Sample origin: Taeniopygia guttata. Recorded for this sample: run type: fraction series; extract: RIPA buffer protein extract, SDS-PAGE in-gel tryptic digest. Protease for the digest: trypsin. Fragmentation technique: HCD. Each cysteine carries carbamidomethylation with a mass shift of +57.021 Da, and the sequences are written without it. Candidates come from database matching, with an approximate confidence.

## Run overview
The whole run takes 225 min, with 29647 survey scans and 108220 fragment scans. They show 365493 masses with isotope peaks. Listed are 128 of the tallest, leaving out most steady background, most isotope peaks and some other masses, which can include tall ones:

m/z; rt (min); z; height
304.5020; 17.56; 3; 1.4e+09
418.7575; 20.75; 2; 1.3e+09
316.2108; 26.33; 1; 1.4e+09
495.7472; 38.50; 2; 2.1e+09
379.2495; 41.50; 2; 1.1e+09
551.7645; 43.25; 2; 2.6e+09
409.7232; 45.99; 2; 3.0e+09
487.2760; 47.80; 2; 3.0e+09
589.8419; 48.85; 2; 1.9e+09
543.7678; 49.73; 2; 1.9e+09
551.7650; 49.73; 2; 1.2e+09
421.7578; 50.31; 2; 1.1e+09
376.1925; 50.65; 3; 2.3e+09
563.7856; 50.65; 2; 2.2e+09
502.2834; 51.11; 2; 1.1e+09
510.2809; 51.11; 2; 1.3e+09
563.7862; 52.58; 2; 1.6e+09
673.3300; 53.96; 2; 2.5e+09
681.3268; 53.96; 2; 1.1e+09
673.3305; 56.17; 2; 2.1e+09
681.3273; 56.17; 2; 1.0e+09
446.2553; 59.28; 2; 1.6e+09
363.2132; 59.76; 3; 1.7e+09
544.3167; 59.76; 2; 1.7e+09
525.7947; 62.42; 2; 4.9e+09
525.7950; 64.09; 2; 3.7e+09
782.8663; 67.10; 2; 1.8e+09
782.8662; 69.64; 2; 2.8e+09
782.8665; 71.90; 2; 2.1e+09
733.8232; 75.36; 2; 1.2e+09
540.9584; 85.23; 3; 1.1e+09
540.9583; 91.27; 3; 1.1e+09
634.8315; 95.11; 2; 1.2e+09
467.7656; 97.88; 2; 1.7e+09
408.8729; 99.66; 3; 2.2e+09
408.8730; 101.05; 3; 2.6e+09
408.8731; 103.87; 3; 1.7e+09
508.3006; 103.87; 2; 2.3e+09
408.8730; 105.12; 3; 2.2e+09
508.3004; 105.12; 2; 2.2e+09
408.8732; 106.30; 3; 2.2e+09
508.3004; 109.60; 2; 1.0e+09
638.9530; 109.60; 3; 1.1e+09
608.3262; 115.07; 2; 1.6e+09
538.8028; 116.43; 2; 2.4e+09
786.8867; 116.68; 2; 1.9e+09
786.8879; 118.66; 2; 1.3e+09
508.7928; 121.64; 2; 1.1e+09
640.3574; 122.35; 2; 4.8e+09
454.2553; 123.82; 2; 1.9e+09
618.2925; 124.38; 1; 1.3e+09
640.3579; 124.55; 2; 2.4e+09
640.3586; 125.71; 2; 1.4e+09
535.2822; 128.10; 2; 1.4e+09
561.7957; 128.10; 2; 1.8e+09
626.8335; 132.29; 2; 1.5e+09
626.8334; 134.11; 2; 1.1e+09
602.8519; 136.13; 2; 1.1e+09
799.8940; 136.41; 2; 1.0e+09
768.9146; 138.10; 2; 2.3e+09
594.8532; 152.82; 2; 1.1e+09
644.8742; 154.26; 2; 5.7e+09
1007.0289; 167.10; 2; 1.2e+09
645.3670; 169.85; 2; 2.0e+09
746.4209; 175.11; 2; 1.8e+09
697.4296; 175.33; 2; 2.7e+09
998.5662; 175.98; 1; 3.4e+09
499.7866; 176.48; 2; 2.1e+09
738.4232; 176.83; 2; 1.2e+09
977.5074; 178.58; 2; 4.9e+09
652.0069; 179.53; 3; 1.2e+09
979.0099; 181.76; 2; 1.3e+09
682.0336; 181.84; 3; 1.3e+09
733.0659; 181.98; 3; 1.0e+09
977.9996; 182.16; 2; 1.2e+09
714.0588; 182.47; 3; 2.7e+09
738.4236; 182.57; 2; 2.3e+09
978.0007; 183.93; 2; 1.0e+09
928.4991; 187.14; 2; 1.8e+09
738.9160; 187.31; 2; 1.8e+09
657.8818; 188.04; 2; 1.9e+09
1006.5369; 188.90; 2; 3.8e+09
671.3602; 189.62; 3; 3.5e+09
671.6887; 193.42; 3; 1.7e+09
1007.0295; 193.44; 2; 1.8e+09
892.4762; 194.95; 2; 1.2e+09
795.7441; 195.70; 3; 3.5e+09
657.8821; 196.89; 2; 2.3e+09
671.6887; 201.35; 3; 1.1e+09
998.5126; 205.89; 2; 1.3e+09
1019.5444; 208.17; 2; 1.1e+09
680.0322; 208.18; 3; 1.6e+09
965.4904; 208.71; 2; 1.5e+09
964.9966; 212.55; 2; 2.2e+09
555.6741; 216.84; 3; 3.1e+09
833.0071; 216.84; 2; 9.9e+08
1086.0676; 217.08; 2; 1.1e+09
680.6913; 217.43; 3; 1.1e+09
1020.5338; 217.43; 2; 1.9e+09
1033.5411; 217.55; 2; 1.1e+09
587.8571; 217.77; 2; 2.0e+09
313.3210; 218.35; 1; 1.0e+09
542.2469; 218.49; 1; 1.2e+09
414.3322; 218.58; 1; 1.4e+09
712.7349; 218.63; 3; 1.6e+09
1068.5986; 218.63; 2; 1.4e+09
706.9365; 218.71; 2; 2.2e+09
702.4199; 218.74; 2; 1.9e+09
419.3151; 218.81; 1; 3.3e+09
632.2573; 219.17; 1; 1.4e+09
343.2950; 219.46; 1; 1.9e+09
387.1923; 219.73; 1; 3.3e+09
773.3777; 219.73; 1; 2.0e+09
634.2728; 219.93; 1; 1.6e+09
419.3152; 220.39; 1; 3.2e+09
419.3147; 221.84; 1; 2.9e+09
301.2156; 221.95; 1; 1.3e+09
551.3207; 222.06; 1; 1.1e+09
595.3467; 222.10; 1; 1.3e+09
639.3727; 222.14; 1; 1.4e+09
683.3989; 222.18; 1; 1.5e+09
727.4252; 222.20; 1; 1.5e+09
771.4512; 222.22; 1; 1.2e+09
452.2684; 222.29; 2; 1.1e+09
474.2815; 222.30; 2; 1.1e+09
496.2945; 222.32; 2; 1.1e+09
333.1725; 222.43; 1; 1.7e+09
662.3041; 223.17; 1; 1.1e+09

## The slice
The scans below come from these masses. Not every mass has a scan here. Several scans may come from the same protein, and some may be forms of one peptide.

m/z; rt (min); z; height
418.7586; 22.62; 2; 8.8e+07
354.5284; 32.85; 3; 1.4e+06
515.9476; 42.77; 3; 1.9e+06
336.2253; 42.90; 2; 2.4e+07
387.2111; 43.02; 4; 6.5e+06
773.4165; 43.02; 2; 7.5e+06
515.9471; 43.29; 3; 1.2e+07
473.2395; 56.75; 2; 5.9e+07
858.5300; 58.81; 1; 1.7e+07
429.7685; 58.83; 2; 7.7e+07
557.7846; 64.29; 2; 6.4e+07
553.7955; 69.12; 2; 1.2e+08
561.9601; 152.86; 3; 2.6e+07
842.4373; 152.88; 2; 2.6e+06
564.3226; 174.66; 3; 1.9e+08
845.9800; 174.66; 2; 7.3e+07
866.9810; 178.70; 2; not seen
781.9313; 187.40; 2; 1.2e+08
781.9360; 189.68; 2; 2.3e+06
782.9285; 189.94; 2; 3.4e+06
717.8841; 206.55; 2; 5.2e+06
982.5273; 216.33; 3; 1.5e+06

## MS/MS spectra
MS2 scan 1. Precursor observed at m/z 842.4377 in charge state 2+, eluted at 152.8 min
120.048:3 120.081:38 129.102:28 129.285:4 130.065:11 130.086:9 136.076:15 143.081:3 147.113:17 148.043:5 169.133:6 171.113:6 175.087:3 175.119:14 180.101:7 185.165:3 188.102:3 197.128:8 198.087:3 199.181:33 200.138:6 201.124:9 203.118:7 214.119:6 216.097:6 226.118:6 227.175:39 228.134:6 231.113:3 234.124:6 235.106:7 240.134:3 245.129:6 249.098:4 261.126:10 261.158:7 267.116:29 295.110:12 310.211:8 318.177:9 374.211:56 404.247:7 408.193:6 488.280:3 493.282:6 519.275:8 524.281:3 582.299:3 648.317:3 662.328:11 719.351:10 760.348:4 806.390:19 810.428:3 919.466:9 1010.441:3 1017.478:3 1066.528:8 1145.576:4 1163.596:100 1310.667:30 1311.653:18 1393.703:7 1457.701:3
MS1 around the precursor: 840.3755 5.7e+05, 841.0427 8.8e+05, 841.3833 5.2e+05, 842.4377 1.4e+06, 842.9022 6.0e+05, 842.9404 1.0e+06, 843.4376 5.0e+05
Fragment matches:
120.08	F immonium
129.10	y(1)-H2O
130.09	y(1)-NH3
147.11	y(1)
199.18	a(2)
201.12	int(LS)
227.18	b(2)
245.13	int(FP)
261.13	int(LM(+15.99))
261.16	int(FL)
267.12	int(M(+15.99)F-CO)
295.11	int(M(+15.99)F)
310.21	b(3)-CH4SO
374.21	b(3)
404.25	y(3)
408.19	int(LM(+15.99)F)
519.28	y(4)
582.30	y(10)(2+)
648.32	y(5)
719.35	y(6)
806.39	y(7)
919.47	y(8)
1066.53	y(9)
1145.58	y(10)-H2O
1163.60	y(10)
1310.67	y(11)
1393.70	y(12)-CH4SO
1457.70	y(12)
First choice: ILM(+15.99)FPFLSAEDKEK - near certain
From: glutathione transferase (LOC100190440, H0ZRL4)

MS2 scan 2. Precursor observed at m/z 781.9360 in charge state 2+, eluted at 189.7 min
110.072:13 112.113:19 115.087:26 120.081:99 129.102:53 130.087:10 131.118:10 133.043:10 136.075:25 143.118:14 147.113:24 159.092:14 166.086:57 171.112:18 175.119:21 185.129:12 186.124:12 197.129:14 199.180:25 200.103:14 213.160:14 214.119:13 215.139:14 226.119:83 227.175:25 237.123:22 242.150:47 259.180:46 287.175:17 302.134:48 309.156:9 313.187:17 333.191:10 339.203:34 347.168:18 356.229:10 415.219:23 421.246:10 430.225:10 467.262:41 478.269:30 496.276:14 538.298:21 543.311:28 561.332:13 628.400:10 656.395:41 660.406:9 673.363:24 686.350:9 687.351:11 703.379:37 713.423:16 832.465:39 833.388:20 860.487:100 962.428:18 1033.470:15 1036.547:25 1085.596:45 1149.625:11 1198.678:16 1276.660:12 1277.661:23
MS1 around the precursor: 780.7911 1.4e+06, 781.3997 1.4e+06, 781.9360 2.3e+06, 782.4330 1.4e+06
Fragment matches:
120.08	F immonium
166.09	y(1)
237.12	y(2)
302.13	int(SDV)
313.19	int(LQA)
339.20	int(PQL)
347.17	y(3)-H2O
415.22	int(SDVL)
430.23	b(4)
467.26	int(PQLQ)
478.27	y(4)
538.30	int(PQLQA)
543.31	b(5)
628.40	a(6)
656.40	b(6)
686.35	y(6)-NH3
703.38	y(6)
713.42	b(7)
860.49	b(8)
1085.60	b(10)
1198.68	b(11)
First choice: KSDVLLGFPQLQAF - near certain
From: glutathione transferase (LOC100190440, H0ZRL4)

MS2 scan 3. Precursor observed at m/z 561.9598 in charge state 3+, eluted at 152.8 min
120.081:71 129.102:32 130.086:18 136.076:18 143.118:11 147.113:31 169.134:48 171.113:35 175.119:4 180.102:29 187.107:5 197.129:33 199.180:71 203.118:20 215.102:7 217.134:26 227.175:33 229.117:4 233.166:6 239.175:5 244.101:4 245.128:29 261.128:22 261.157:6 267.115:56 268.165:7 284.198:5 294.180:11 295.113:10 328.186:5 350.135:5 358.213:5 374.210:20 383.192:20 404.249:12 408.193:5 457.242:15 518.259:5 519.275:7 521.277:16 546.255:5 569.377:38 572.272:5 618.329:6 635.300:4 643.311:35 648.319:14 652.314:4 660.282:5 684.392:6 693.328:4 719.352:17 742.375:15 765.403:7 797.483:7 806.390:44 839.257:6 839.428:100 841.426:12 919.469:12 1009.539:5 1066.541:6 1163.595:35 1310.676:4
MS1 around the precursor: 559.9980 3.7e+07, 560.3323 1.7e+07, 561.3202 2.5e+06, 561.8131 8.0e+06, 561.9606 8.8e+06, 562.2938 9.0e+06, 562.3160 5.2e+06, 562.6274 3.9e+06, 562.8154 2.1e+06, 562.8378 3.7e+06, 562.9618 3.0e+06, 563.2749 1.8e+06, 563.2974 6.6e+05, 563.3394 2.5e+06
The same neutral mass as scan 1, at another charge and at about the same time. Recurring here: that scan's y(4), y(5), y(6), y(7), y(8), y(9), y(10) and y(11).
Fragment matches:
120.08	F immonium
129.10	y(1)-H2O
130.09	y(1)-NH3
147.11	y(1)
199.18	a(2)
227.18	b(2)
358.21	int(PFL)
374.21	b(3)
404.25	y(3)
408.19	int(LM(+15.99)F)
519.28	y(4)
521.28	b(4)
618.33	b(5)
648.32	y(5)
719.35	y(6)
765.40	b(6)
806.39	y(7)
919.47	y(8)
1066.54	y(9)
1163.60	y(10)
1310.68	y(11)
First choice: ILM(+15.99)FPFLSAEDKEK - near certain
From: glutathione transferase (LOC100190440, H0ZRL4)

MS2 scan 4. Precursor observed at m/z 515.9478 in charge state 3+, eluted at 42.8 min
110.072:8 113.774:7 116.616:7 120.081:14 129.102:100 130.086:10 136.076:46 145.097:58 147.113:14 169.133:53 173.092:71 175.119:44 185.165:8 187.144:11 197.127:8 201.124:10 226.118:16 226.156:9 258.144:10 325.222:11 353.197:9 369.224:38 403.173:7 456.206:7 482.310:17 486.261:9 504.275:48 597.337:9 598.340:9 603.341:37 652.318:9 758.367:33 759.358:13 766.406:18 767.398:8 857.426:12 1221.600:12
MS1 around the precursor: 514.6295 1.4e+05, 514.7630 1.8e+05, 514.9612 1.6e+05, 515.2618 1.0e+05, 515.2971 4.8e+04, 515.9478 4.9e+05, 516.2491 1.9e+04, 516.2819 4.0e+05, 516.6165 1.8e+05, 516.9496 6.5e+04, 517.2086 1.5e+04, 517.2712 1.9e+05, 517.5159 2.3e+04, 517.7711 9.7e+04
Fragment matches:
136.08	Y immonium
175.12	y(1)
226.16	b(2)
325.22	b(3)
456.21	int(PDDK)
486.26	y(4)-H2O
504.28	y(4)
603.34	y(5)
652.32	b(6)
766.41	y(6)
1221.60	y(10)
First choice: KPVPDDKYVETVR - near certain
From: glutathione transferase (LOC100190440, H0ZRL4)

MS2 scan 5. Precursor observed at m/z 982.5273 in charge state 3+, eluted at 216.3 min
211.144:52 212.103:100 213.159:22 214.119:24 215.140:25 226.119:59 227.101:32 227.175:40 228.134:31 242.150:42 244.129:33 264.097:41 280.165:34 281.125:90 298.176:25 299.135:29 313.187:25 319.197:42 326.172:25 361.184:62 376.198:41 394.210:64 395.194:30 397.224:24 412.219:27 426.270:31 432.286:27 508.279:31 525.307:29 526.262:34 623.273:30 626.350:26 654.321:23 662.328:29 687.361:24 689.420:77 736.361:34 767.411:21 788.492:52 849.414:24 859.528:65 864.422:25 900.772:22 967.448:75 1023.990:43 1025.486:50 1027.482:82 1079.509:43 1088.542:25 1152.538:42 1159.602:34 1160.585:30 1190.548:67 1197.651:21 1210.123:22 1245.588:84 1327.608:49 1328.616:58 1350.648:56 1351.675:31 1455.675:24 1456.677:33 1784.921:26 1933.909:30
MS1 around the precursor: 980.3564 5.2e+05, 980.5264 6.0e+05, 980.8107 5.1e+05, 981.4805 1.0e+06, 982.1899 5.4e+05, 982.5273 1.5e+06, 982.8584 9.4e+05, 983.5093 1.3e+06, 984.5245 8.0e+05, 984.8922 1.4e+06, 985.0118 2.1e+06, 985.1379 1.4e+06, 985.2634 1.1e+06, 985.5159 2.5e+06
Fragment matches: no ion series assigned
First choice: not identified

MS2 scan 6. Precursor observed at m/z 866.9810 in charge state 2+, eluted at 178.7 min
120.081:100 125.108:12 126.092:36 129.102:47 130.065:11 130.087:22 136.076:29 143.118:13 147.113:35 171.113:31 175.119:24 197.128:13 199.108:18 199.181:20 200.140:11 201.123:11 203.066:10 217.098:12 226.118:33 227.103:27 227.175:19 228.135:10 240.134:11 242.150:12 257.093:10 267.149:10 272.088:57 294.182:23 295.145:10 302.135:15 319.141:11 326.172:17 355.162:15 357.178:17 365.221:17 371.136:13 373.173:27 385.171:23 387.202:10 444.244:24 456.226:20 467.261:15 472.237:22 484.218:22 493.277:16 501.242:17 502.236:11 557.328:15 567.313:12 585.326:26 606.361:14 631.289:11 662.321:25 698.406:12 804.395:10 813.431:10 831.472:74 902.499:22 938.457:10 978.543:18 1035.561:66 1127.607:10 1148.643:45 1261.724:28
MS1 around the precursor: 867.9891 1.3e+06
Fragment matches:
120.08	F immonium
129.10	y(1)-H2O
130.09	y(1)-NH3
143.12	a(1)
147.11	y(1)
171.11	b(1)
199.18	int(LL-CO)
203.07	int(SD)
226.12	int(PQ)
227.18	int(LL)
240.13	b(2)-H2O
242.15	int(QL)
294.18	y(2)
302.14	int(SDV)
355.16	b(3)-H2O
365.22	y(3)
373.17	b(3)
444.24	a(4)
467.26	int(PQLQ)
472.24	b(4)
493.28	y(4)
557.33	a(5)
567.31	b(5)-H2O
585.33	b(5)
606.36	y(5)
698.41	b(6)
831.47	y(7)
902.50	b(8)
978.54	y(8)
1035.56	y(9)
1127.61	b(10)
1148.64	y(10)
1261.72	y(11)
First choice: (+42.01)-KSDVLLGFPQLQAFK - very likely
From: glutathione transferase (LOC100190440, H0ZRL4)

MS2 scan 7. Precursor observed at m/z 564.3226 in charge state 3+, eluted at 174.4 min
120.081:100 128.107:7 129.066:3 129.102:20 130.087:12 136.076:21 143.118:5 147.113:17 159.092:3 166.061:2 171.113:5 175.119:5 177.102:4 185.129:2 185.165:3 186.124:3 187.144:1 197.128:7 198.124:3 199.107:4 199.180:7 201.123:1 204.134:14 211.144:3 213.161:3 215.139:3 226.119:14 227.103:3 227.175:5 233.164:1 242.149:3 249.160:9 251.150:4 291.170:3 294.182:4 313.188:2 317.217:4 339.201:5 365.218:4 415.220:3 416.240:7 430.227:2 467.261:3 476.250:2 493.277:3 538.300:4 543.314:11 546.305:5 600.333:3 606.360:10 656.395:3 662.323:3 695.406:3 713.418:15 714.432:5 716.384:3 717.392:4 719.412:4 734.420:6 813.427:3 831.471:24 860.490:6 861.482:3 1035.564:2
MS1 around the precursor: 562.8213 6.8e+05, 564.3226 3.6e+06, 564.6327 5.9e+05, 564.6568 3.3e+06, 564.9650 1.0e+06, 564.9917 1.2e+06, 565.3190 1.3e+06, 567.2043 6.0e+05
Relative to scan 6, this peptide measures about 42.00 Da lighter. The peaks in common include scan 6's y(1), y(2), y(3), y(4), y(5), y(7) and y(9). Moved by the same mass: scan 6's b(4) to 430.23, b(5) to 543.31, b(6) to 656.40, b(8) to 860.49.
Fragment matches:
120.08	F immonium
129.10	y(1)-H2O
130.09	y(1)-NH3
143.12	int(LG-CO)
147.11	y(1)
171.11	int(LG)
185.17	int(VL-CO)
198.12	b(2)-H2O
199.11	b(2)-NH3
199.18	int(LL-CO)
213.16	int(VL)
226.12	int(PQ)
227.18	int(LL)
242.15	int(QL)
294.18	y(2)
313.19	int(LQA)
339.20	int(PQL)
365.22	y(3)
415.22	int(SDVL)
416.24	y(7)(2+)
430.23	b(4)
467.26	int(PQLQ)
476.25	y(4)-NH3
493.28	y(4)
538.30	int(PQLQA)
543.31	b(5)
606.36	y(5)
656.40	b(6)
695.41	b(7)-H2O
713.42	b(7)
717.39	y(6)-NH3
734.42	y(6)
831.47	y(7)
860.49	b(8)
1035.56	y(9)
First choice: KSDVLLGFPQLQAFK - near certain
From: glutathione transferase (LOC100190440, H0ZRL4)

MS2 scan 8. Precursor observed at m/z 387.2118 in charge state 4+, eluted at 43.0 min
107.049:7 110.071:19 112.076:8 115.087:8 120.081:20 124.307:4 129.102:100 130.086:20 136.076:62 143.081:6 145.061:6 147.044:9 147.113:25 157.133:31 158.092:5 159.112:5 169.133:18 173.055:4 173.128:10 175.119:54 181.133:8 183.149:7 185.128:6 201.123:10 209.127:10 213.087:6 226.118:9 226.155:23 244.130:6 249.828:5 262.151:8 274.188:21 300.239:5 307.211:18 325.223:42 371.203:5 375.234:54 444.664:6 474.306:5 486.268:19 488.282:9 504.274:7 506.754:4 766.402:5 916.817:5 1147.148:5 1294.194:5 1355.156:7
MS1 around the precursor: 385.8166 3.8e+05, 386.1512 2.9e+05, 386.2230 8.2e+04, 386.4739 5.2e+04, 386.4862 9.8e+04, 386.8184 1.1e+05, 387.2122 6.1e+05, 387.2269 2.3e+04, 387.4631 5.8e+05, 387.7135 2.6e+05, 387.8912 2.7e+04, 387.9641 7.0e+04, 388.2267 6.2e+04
The same neutral mass as scan 4, in a different charge state and at about the same time. Shared peaks include scan 4's b(2), b(3), y(1), y(4) and y(6).
Fragment matches:
136.08	Y immonium
158.09	y(1)-NH3
173.13	int(TV-CO)
175.12	y(1)
201.12	int(TV)
209.13	b(2)-NH3
213.09	int(PD)
226.16	b(2)
244.13	y(4)-NH3(2+)
274.19	y(2)
307.21	b(3)-H2O
325.22	b(3)
375.23	y(3)
486.27	y(4)-H2O
504.27	y(4)
766.40	y(6)
First choice: KPVPDDKYVETVR - near certain
From: glutathione transferase (LOC100190440, H0ZRL4)

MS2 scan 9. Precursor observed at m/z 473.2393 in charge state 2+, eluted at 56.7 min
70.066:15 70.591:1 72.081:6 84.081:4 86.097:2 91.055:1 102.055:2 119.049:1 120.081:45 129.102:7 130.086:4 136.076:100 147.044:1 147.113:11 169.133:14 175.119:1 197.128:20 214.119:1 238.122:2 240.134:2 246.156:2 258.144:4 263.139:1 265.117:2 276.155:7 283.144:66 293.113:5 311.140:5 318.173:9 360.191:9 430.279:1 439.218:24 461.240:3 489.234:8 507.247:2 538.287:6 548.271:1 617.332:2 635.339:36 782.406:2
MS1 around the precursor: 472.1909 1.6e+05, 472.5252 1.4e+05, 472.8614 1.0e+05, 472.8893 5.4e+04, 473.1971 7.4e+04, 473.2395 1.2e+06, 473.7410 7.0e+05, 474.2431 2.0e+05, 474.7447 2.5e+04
Fragment matches:
70.07	P immonium
72.08	V immonium
84.08	K-NH3 immonium
102.06	E immonium
120.08	F immonium
129.10	y(1)-H2O
130.09	y(1)-NH3
136.08	Y immonium
147.11	y(1)
169.13	int(PV-CO)
197.13	int(PV)
258.14	y(2)-H2O
263.14	int(VY)
265.12	int(YE-CO)
276.16	y(2)
283.14	a(2)
293.11	int(YE)
311.14	b(2)
318.17	y(5)(2+)
360.19	int(PVY)
439.22	y(3)
489.23	int(PVYE)
538.29	y(4)
617.33	y(5)-H2O
635.34	y(5)
782.41	y(6)
First choice: YFPVYEK - near certain
From: glutathione transferase (LOC100190440, H0ZRL4)

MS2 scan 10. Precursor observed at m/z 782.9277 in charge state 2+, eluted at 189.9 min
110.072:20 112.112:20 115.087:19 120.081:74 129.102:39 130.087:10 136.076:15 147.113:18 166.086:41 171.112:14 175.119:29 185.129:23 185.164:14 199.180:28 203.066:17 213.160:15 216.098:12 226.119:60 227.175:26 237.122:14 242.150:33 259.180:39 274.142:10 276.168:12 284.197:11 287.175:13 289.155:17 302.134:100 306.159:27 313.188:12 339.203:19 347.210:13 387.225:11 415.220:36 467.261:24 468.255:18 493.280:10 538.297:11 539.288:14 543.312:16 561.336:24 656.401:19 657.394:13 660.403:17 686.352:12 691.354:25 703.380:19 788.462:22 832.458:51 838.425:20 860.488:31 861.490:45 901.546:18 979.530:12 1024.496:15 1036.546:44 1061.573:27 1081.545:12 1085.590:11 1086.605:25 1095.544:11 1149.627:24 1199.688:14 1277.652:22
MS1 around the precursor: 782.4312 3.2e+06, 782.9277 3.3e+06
Fragment matches:
120.08	F immonium
129.10	y(1)-H2O
130.09	y(1)-NH3
147.11	y(1)
203.07	b(2)
274.14	a(3)
284.20	int(LLG)
302.13	b(3)
313.19	int(LQA)
347.21	y(3)-H2O
387.23	a(4)
415.22	b(4)
493.28	y(4)
686.35	int(PQ(+0.98)LQAF)
832.46	y(7)
979.53	y(8)
1036.55	y(9)
1149.63	y(10)
First choice: SDVLLGFPQ(+0.98)LQAFK at M+1 - toss-up
From: glutathione transferase (LOC100190440, H0ZRL4), if the peptide is right

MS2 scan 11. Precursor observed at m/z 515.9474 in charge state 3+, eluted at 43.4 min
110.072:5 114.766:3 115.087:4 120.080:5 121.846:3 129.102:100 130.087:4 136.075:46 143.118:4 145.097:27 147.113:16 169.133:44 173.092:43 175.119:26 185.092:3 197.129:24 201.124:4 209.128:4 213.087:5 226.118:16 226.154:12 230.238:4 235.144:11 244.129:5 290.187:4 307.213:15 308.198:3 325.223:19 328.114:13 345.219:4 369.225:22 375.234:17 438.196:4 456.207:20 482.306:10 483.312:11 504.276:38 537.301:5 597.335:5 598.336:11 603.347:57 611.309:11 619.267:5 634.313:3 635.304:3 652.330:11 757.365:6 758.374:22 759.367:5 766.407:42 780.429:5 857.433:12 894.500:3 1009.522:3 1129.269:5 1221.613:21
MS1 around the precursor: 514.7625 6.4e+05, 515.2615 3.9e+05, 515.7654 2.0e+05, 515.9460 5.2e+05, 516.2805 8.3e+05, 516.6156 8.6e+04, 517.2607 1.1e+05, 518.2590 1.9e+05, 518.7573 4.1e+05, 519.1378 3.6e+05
The same precursor as scan 4. Shared peaks include that scan's b(2), b(3), b(6), y(1), y(4), y(5), y(6) and y(10).
Fragment matches:
136.08	Y immonium
169.13	int(PV-CO)
175.12	y(1)
185.09	int(PD-CO)
197.13	int(PV)
201.12	int(TV)
209.13	b(2)-NH3
213.09	int(PD)
226.15	b(2)
244.13	y(4)-NH3(2+)
307.21	b(3)-H2O
308.20	b(3)-NH3
325.22	b(3)
328.11	int(PDD)
375.23	y(3)
456.21	int(PDDK)
504.28	y(4)
537.30	b(5)
603.35	y(5)
611.31	y(10)(2+)
619.27	int(PDDKY)
634.31	b(6)-H2O
635.30	b(6)-NH3
652.33	b(6)
766.41	y(6)
780.43	b(7)
894.50	y(7)
1009.52	y(8)
1221.61	y(10)
First choice: KPVPDDKYVETVR - near certain
From: glutathione transferase (LOC100190440, H0ZRL4)
Probably co-isolated: TAVCDIPPR/2 at m/z 514.76, with b(2) 173.09, y(3) 369.23, y(4) 482.31, y(5) 597.34, y(6) 757.37

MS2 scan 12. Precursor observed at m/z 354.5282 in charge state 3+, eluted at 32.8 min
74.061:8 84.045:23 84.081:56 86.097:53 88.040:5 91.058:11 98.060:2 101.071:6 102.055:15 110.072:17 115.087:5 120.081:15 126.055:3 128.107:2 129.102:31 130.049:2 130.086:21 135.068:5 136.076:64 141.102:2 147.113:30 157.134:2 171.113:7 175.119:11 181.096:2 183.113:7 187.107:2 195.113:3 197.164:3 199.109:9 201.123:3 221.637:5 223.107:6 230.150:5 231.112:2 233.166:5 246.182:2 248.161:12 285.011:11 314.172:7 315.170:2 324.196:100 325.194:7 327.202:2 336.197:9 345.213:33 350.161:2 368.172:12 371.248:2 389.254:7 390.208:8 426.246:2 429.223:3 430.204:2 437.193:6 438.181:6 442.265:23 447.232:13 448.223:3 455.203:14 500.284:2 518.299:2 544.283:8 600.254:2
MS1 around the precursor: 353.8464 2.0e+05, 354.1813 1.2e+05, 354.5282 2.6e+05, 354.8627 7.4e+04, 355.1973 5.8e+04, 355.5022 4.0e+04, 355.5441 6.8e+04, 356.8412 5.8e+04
Fragment matches:
84.05	E-H2O immonium
84.08	K-NH3 immonium
86.10	L/I immonium
101.07	Q immonium
102.06	E immonium
120.08	F immonium
175.12	y(1)
371.25	b(3)-H2O
389.25	b(3)
390.21	y(3)
429.22	y(4)-H2O
430.20	y(4)-NH3
447.23	y(4)
500.28	b(4)-H2O
518.30	b(4)
544.28	y(5)
First choice: KFLEPGSQR - likely
From: glutathione transferase (LOC100190440, H0ZRL4), if the peptide is right

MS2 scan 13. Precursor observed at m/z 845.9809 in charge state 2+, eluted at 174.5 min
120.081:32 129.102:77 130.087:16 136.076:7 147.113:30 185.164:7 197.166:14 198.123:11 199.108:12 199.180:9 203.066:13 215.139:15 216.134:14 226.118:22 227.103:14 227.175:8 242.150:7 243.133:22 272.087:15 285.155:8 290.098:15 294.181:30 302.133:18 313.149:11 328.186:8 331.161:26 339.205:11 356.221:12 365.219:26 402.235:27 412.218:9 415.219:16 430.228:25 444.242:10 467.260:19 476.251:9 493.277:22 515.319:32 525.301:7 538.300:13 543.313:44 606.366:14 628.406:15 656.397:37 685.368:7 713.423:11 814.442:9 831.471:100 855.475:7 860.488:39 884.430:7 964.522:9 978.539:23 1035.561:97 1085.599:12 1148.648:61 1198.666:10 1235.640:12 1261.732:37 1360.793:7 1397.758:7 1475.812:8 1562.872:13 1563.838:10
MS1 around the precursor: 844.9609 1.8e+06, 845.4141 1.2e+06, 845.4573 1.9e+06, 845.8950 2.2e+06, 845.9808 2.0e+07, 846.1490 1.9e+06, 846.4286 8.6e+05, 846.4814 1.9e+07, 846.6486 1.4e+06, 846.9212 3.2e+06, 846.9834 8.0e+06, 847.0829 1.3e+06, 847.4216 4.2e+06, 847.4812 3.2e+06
Same neutral mass as scan 7, in a different charge state and at about the same time. Shared peaks include that scan's b(8), y(1), y(2), y(3), y(4), y(5), y(7) and y(9).
Fragment matches:
120.08	F immonium
129.10	y(1)-H2O
130.09	y(1)-NH3
147.11	y(1)
198.12	b(2)-H2O
199.11	b(2)-NH3
199.18	int(LL-CO)
203.07	int(SD)
216.13	b(2)
226.12	int(PQ)
227.18	int(LL)
242.15	int(QL)
294.18	y(2)
302.13	int(SDV)
313.15	b(3)-H2O
328.19	int(DVL)
331.16	b(3)
339.21	int(PQL)
365.22	y(3)
402.24	a(4)
412.22	b(4)-H2O
415.22	int(SDVL)
430.23	b(4)
467.26	int(PQLQ)
476.25	y(4)-NH3
493.28	y(4)
515.32	a(5)
525.30	b(5)-H2O
538.30	int(PQLQA)
543.31	b(5)
606.37	y(5)
628.41	a(6)
656.40	b(6)
685.37	int(PQLQAF)
713.42	b(7)
814.44	y(7)-NH3
831.47	y(7)
860.49	b(8)
978.54	y(8)
1035.56	y(9)
1085.60	b(10)
1148.65	y(10)
1261.73	y(11)
1360.79	y(12)
1475.81	y(13)
1562.87	y(14)
First choice: KSDVLLGFPQLQAFK - near certain
From: glutathione transferase (LOC100190440, H0ZRL4)

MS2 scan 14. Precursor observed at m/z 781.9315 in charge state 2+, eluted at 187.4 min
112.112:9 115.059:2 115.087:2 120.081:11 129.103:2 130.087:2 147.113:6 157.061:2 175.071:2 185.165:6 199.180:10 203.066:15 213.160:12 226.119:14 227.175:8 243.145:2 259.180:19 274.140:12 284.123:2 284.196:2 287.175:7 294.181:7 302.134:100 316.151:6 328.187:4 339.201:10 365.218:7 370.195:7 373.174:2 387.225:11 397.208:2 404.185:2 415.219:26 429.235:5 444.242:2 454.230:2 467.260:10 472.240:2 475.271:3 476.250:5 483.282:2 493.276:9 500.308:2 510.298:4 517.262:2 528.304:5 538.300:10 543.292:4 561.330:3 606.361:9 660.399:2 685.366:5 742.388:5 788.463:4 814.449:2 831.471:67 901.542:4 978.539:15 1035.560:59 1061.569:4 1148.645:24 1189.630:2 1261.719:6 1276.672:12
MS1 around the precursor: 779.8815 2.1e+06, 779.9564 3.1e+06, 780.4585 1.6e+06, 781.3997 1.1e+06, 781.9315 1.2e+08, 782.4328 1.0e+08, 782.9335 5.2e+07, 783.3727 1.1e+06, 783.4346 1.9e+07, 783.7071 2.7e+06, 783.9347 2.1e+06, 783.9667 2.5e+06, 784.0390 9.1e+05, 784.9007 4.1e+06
Relative to scan 7, the neutral mass is about 128.10 Da lighter. Recurring here: that scan's y(1), y(2), y(3), y(4), y(5), y(7) and y(9). Moved by the same mass: scan 7's b(4) to 302.13 (b(3) here), b(5) to 415.22 (b(4) here), b(6) to 528.30 (b(5) here).
Fragment matches:
120.08	F immonium
129.10	y(1)-H2O
130.09	y(1)-NH3
147.11	y(1)
175.07	a(2)
185.17	int(VL-CO)
199.18	int(LL-CO)
203.07	b(2)
213.16	int(VL)
226.12	int(PQ)
227.18	int(LL)
274.14	a(3)
284.12	b(3)-H2O
284.20	int(LLG)
294.18	y(2)
302.13	b(3)
328.19	int(DVL)
339.20	int(PQL)
365.22	y(3)
387.23	a(4)
397.21	b(4)-H2O
415.22	b(4)
467.26	int(PQLQ)
476.25	y(4)-NH3
493.28	y(4)
500.31	a(5)
528.30	b(5)
538.30	int(PQLQA)
606.36	y(5)
685.37	int(PQLQAF)
814.45	y(7)-NH3
831.47	y(7)
978.54	y(8)
1035.56	y(9)
1148.65	y(10)
1261.72	y(11)
First choice: SDVLLGFPQLQAFK - near certain
From: glutathione transferase (LOC100190440, H0ZRL4)

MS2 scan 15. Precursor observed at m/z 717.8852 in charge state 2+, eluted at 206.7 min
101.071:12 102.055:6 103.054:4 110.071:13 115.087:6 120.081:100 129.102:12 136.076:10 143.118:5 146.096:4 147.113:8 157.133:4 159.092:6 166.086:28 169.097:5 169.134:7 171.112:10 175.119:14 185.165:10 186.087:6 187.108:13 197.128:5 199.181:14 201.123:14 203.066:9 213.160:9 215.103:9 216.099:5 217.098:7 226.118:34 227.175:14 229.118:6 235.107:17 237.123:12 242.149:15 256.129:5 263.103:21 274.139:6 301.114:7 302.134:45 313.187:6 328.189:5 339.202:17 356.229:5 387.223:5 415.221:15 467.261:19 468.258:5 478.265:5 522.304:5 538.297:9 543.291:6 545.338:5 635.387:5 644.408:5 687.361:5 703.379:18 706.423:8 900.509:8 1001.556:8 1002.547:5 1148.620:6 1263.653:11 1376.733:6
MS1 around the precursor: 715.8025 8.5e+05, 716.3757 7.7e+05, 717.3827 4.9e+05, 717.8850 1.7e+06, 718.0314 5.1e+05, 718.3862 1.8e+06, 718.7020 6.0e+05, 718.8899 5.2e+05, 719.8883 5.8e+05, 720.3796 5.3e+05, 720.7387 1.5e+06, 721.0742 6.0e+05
Compared with scan 14, this peptide measures about 128.09 Da lighter. Shared peaks include that scan's b(2), b(3) and b(4). Shifted by that mass: that scan's y(2) to 166.09 (y(1) here), y(3) to 237.12 (y(2) here), y(5) to 478.27 (y(4) here), y(7) to 703.38 (y(6) here).
Fragment matches:
101.07	Q immonium
120.08	F immonium
166.09	y(1)
203.07	b(2)
237.12	y(2)
274.14	a(3)
302.13	b(3)
313.19	int(LQA)
328.19	int(DVL)
339.20	int(PQL)
387.22	a(4)
415.22	b(4)
467.26	int(PQLQ)
478.27	y(4)
538.30	int(PQLQA)
703.38	y(6)
First choice: SDVLLGFPQLQAF - near certain
From: glutathione transferase (LOC100190440, H0ZRL4)

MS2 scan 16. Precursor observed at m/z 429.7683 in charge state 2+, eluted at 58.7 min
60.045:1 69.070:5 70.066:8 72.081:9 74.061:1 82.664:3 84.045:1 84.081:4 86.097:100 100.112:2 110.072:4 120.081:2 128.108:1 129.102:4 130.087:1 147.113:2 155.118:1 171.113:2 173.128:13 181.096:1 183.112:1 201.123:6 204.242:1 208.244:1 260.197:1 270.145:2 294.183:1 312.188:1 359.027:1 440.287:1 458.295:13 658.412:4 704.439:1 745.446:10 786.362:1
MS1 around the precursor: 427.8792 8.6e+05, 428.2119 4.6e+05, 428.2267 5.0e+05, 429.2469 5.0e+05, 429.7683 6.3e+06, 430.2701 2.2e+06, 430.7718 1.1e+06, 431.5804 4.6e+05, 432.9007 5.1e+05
Fragment matches:
60.05	S immonium
70.07	P immonium
74.06	T immonium
84.08	K-NH3 immonium
86.10	L/I immonium
129.10	y(1)-H2O
130.09	y(1)-NH3
147.11	y(1)
173.13	a(2)
183.11	b(2)-H2O
201.12	b(2)
260.20	y(2)
270.15	b(3)-H2O
440.29	y(4)-H2O
458.30	y(4)
658.41	y(6)
745.45	y(7)
First choice: ISSIPTIK - near certain
From: glutathione transferase (LOC100190440, H0ZRL4)

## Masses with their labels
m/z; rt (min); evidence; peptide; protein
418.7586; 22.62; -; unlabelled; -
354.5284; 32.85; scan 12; KFLEPGSQR (uncertain); glutathione transferase (H0ZRL4), if the peptide is right
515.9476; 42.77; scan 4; KPVPDDKYVETVR; glutathione transferase (H0ZRL4)
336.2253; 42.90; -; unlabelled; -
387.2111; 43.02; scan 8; KPVPDDKYVETVR; glutathione transferase (H0ZRL4)
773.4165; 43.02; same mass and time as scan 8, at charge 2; KPVPDDKYVETVR; glutathione transferase (H0ZRL4)
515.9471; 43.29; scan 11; KPVPDDKYVETVR; glutathione transferase (H0ZRL4)
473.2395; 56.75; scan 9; YFPVYEK; glutathione transferase (H0ZRL4)
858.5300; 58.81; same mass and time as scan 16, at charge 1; ISSIPTIK; glutathione transferase (H0ZRL4)
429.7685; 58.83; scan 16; ISSIPTIK; glutathione transferase (H0ZRL4)
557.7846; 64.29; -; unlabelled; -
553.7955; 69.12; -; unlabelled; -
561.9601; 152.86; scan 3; ILM(+15.99)FPFLSAEDKEK; glutathione transferase (H0ZRL4)
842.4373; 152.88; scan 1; ILM(+15.99)FPFLSAEDKEK; glutathione transferase (H0ZRL4)
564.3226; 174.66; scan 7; KSDVLLGFPQLQAFK; glutathione transferase (H0ZRL4)
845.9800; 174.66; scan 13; KSDVLLGFPQLQAFK; glutathione transferase (H0ZRL4)
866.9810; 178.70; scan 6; (+42.01)-KSDVLLGFPQLQAFK; glutathione transferase (H0ZRL4)
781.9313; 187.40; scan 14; SDVLLGFPQLQAFK; glutathione transferase (H0ZRL4)
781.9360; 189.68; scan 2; KSDVLLGFPQLQAF; glutathione transferase (H0ZRL4)
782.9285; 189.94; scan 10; SDVLLGFPQ(+0.98)LQAFK at M+1 (only a guess); glutathione transferase (H0ZRL4), if the peptide is right
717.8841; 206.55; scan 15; SDVLLGFPQLQAF; glutathione transferase (H0ZRL4)
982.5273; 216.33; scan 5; unlabelled; -

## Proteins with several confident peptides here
- Scans 1, 2, 3, 4, 6, 7, 8, 9, 11, 13, 14, 15 and 16: 8 peptides of glutathione transferase (LOC100190440, H0ZRL4). These scans cover residues 106-119, 132-138, 171-185, 188-195 and 205-217 of its 229 residues. Scans 10 and 12 may belong here too.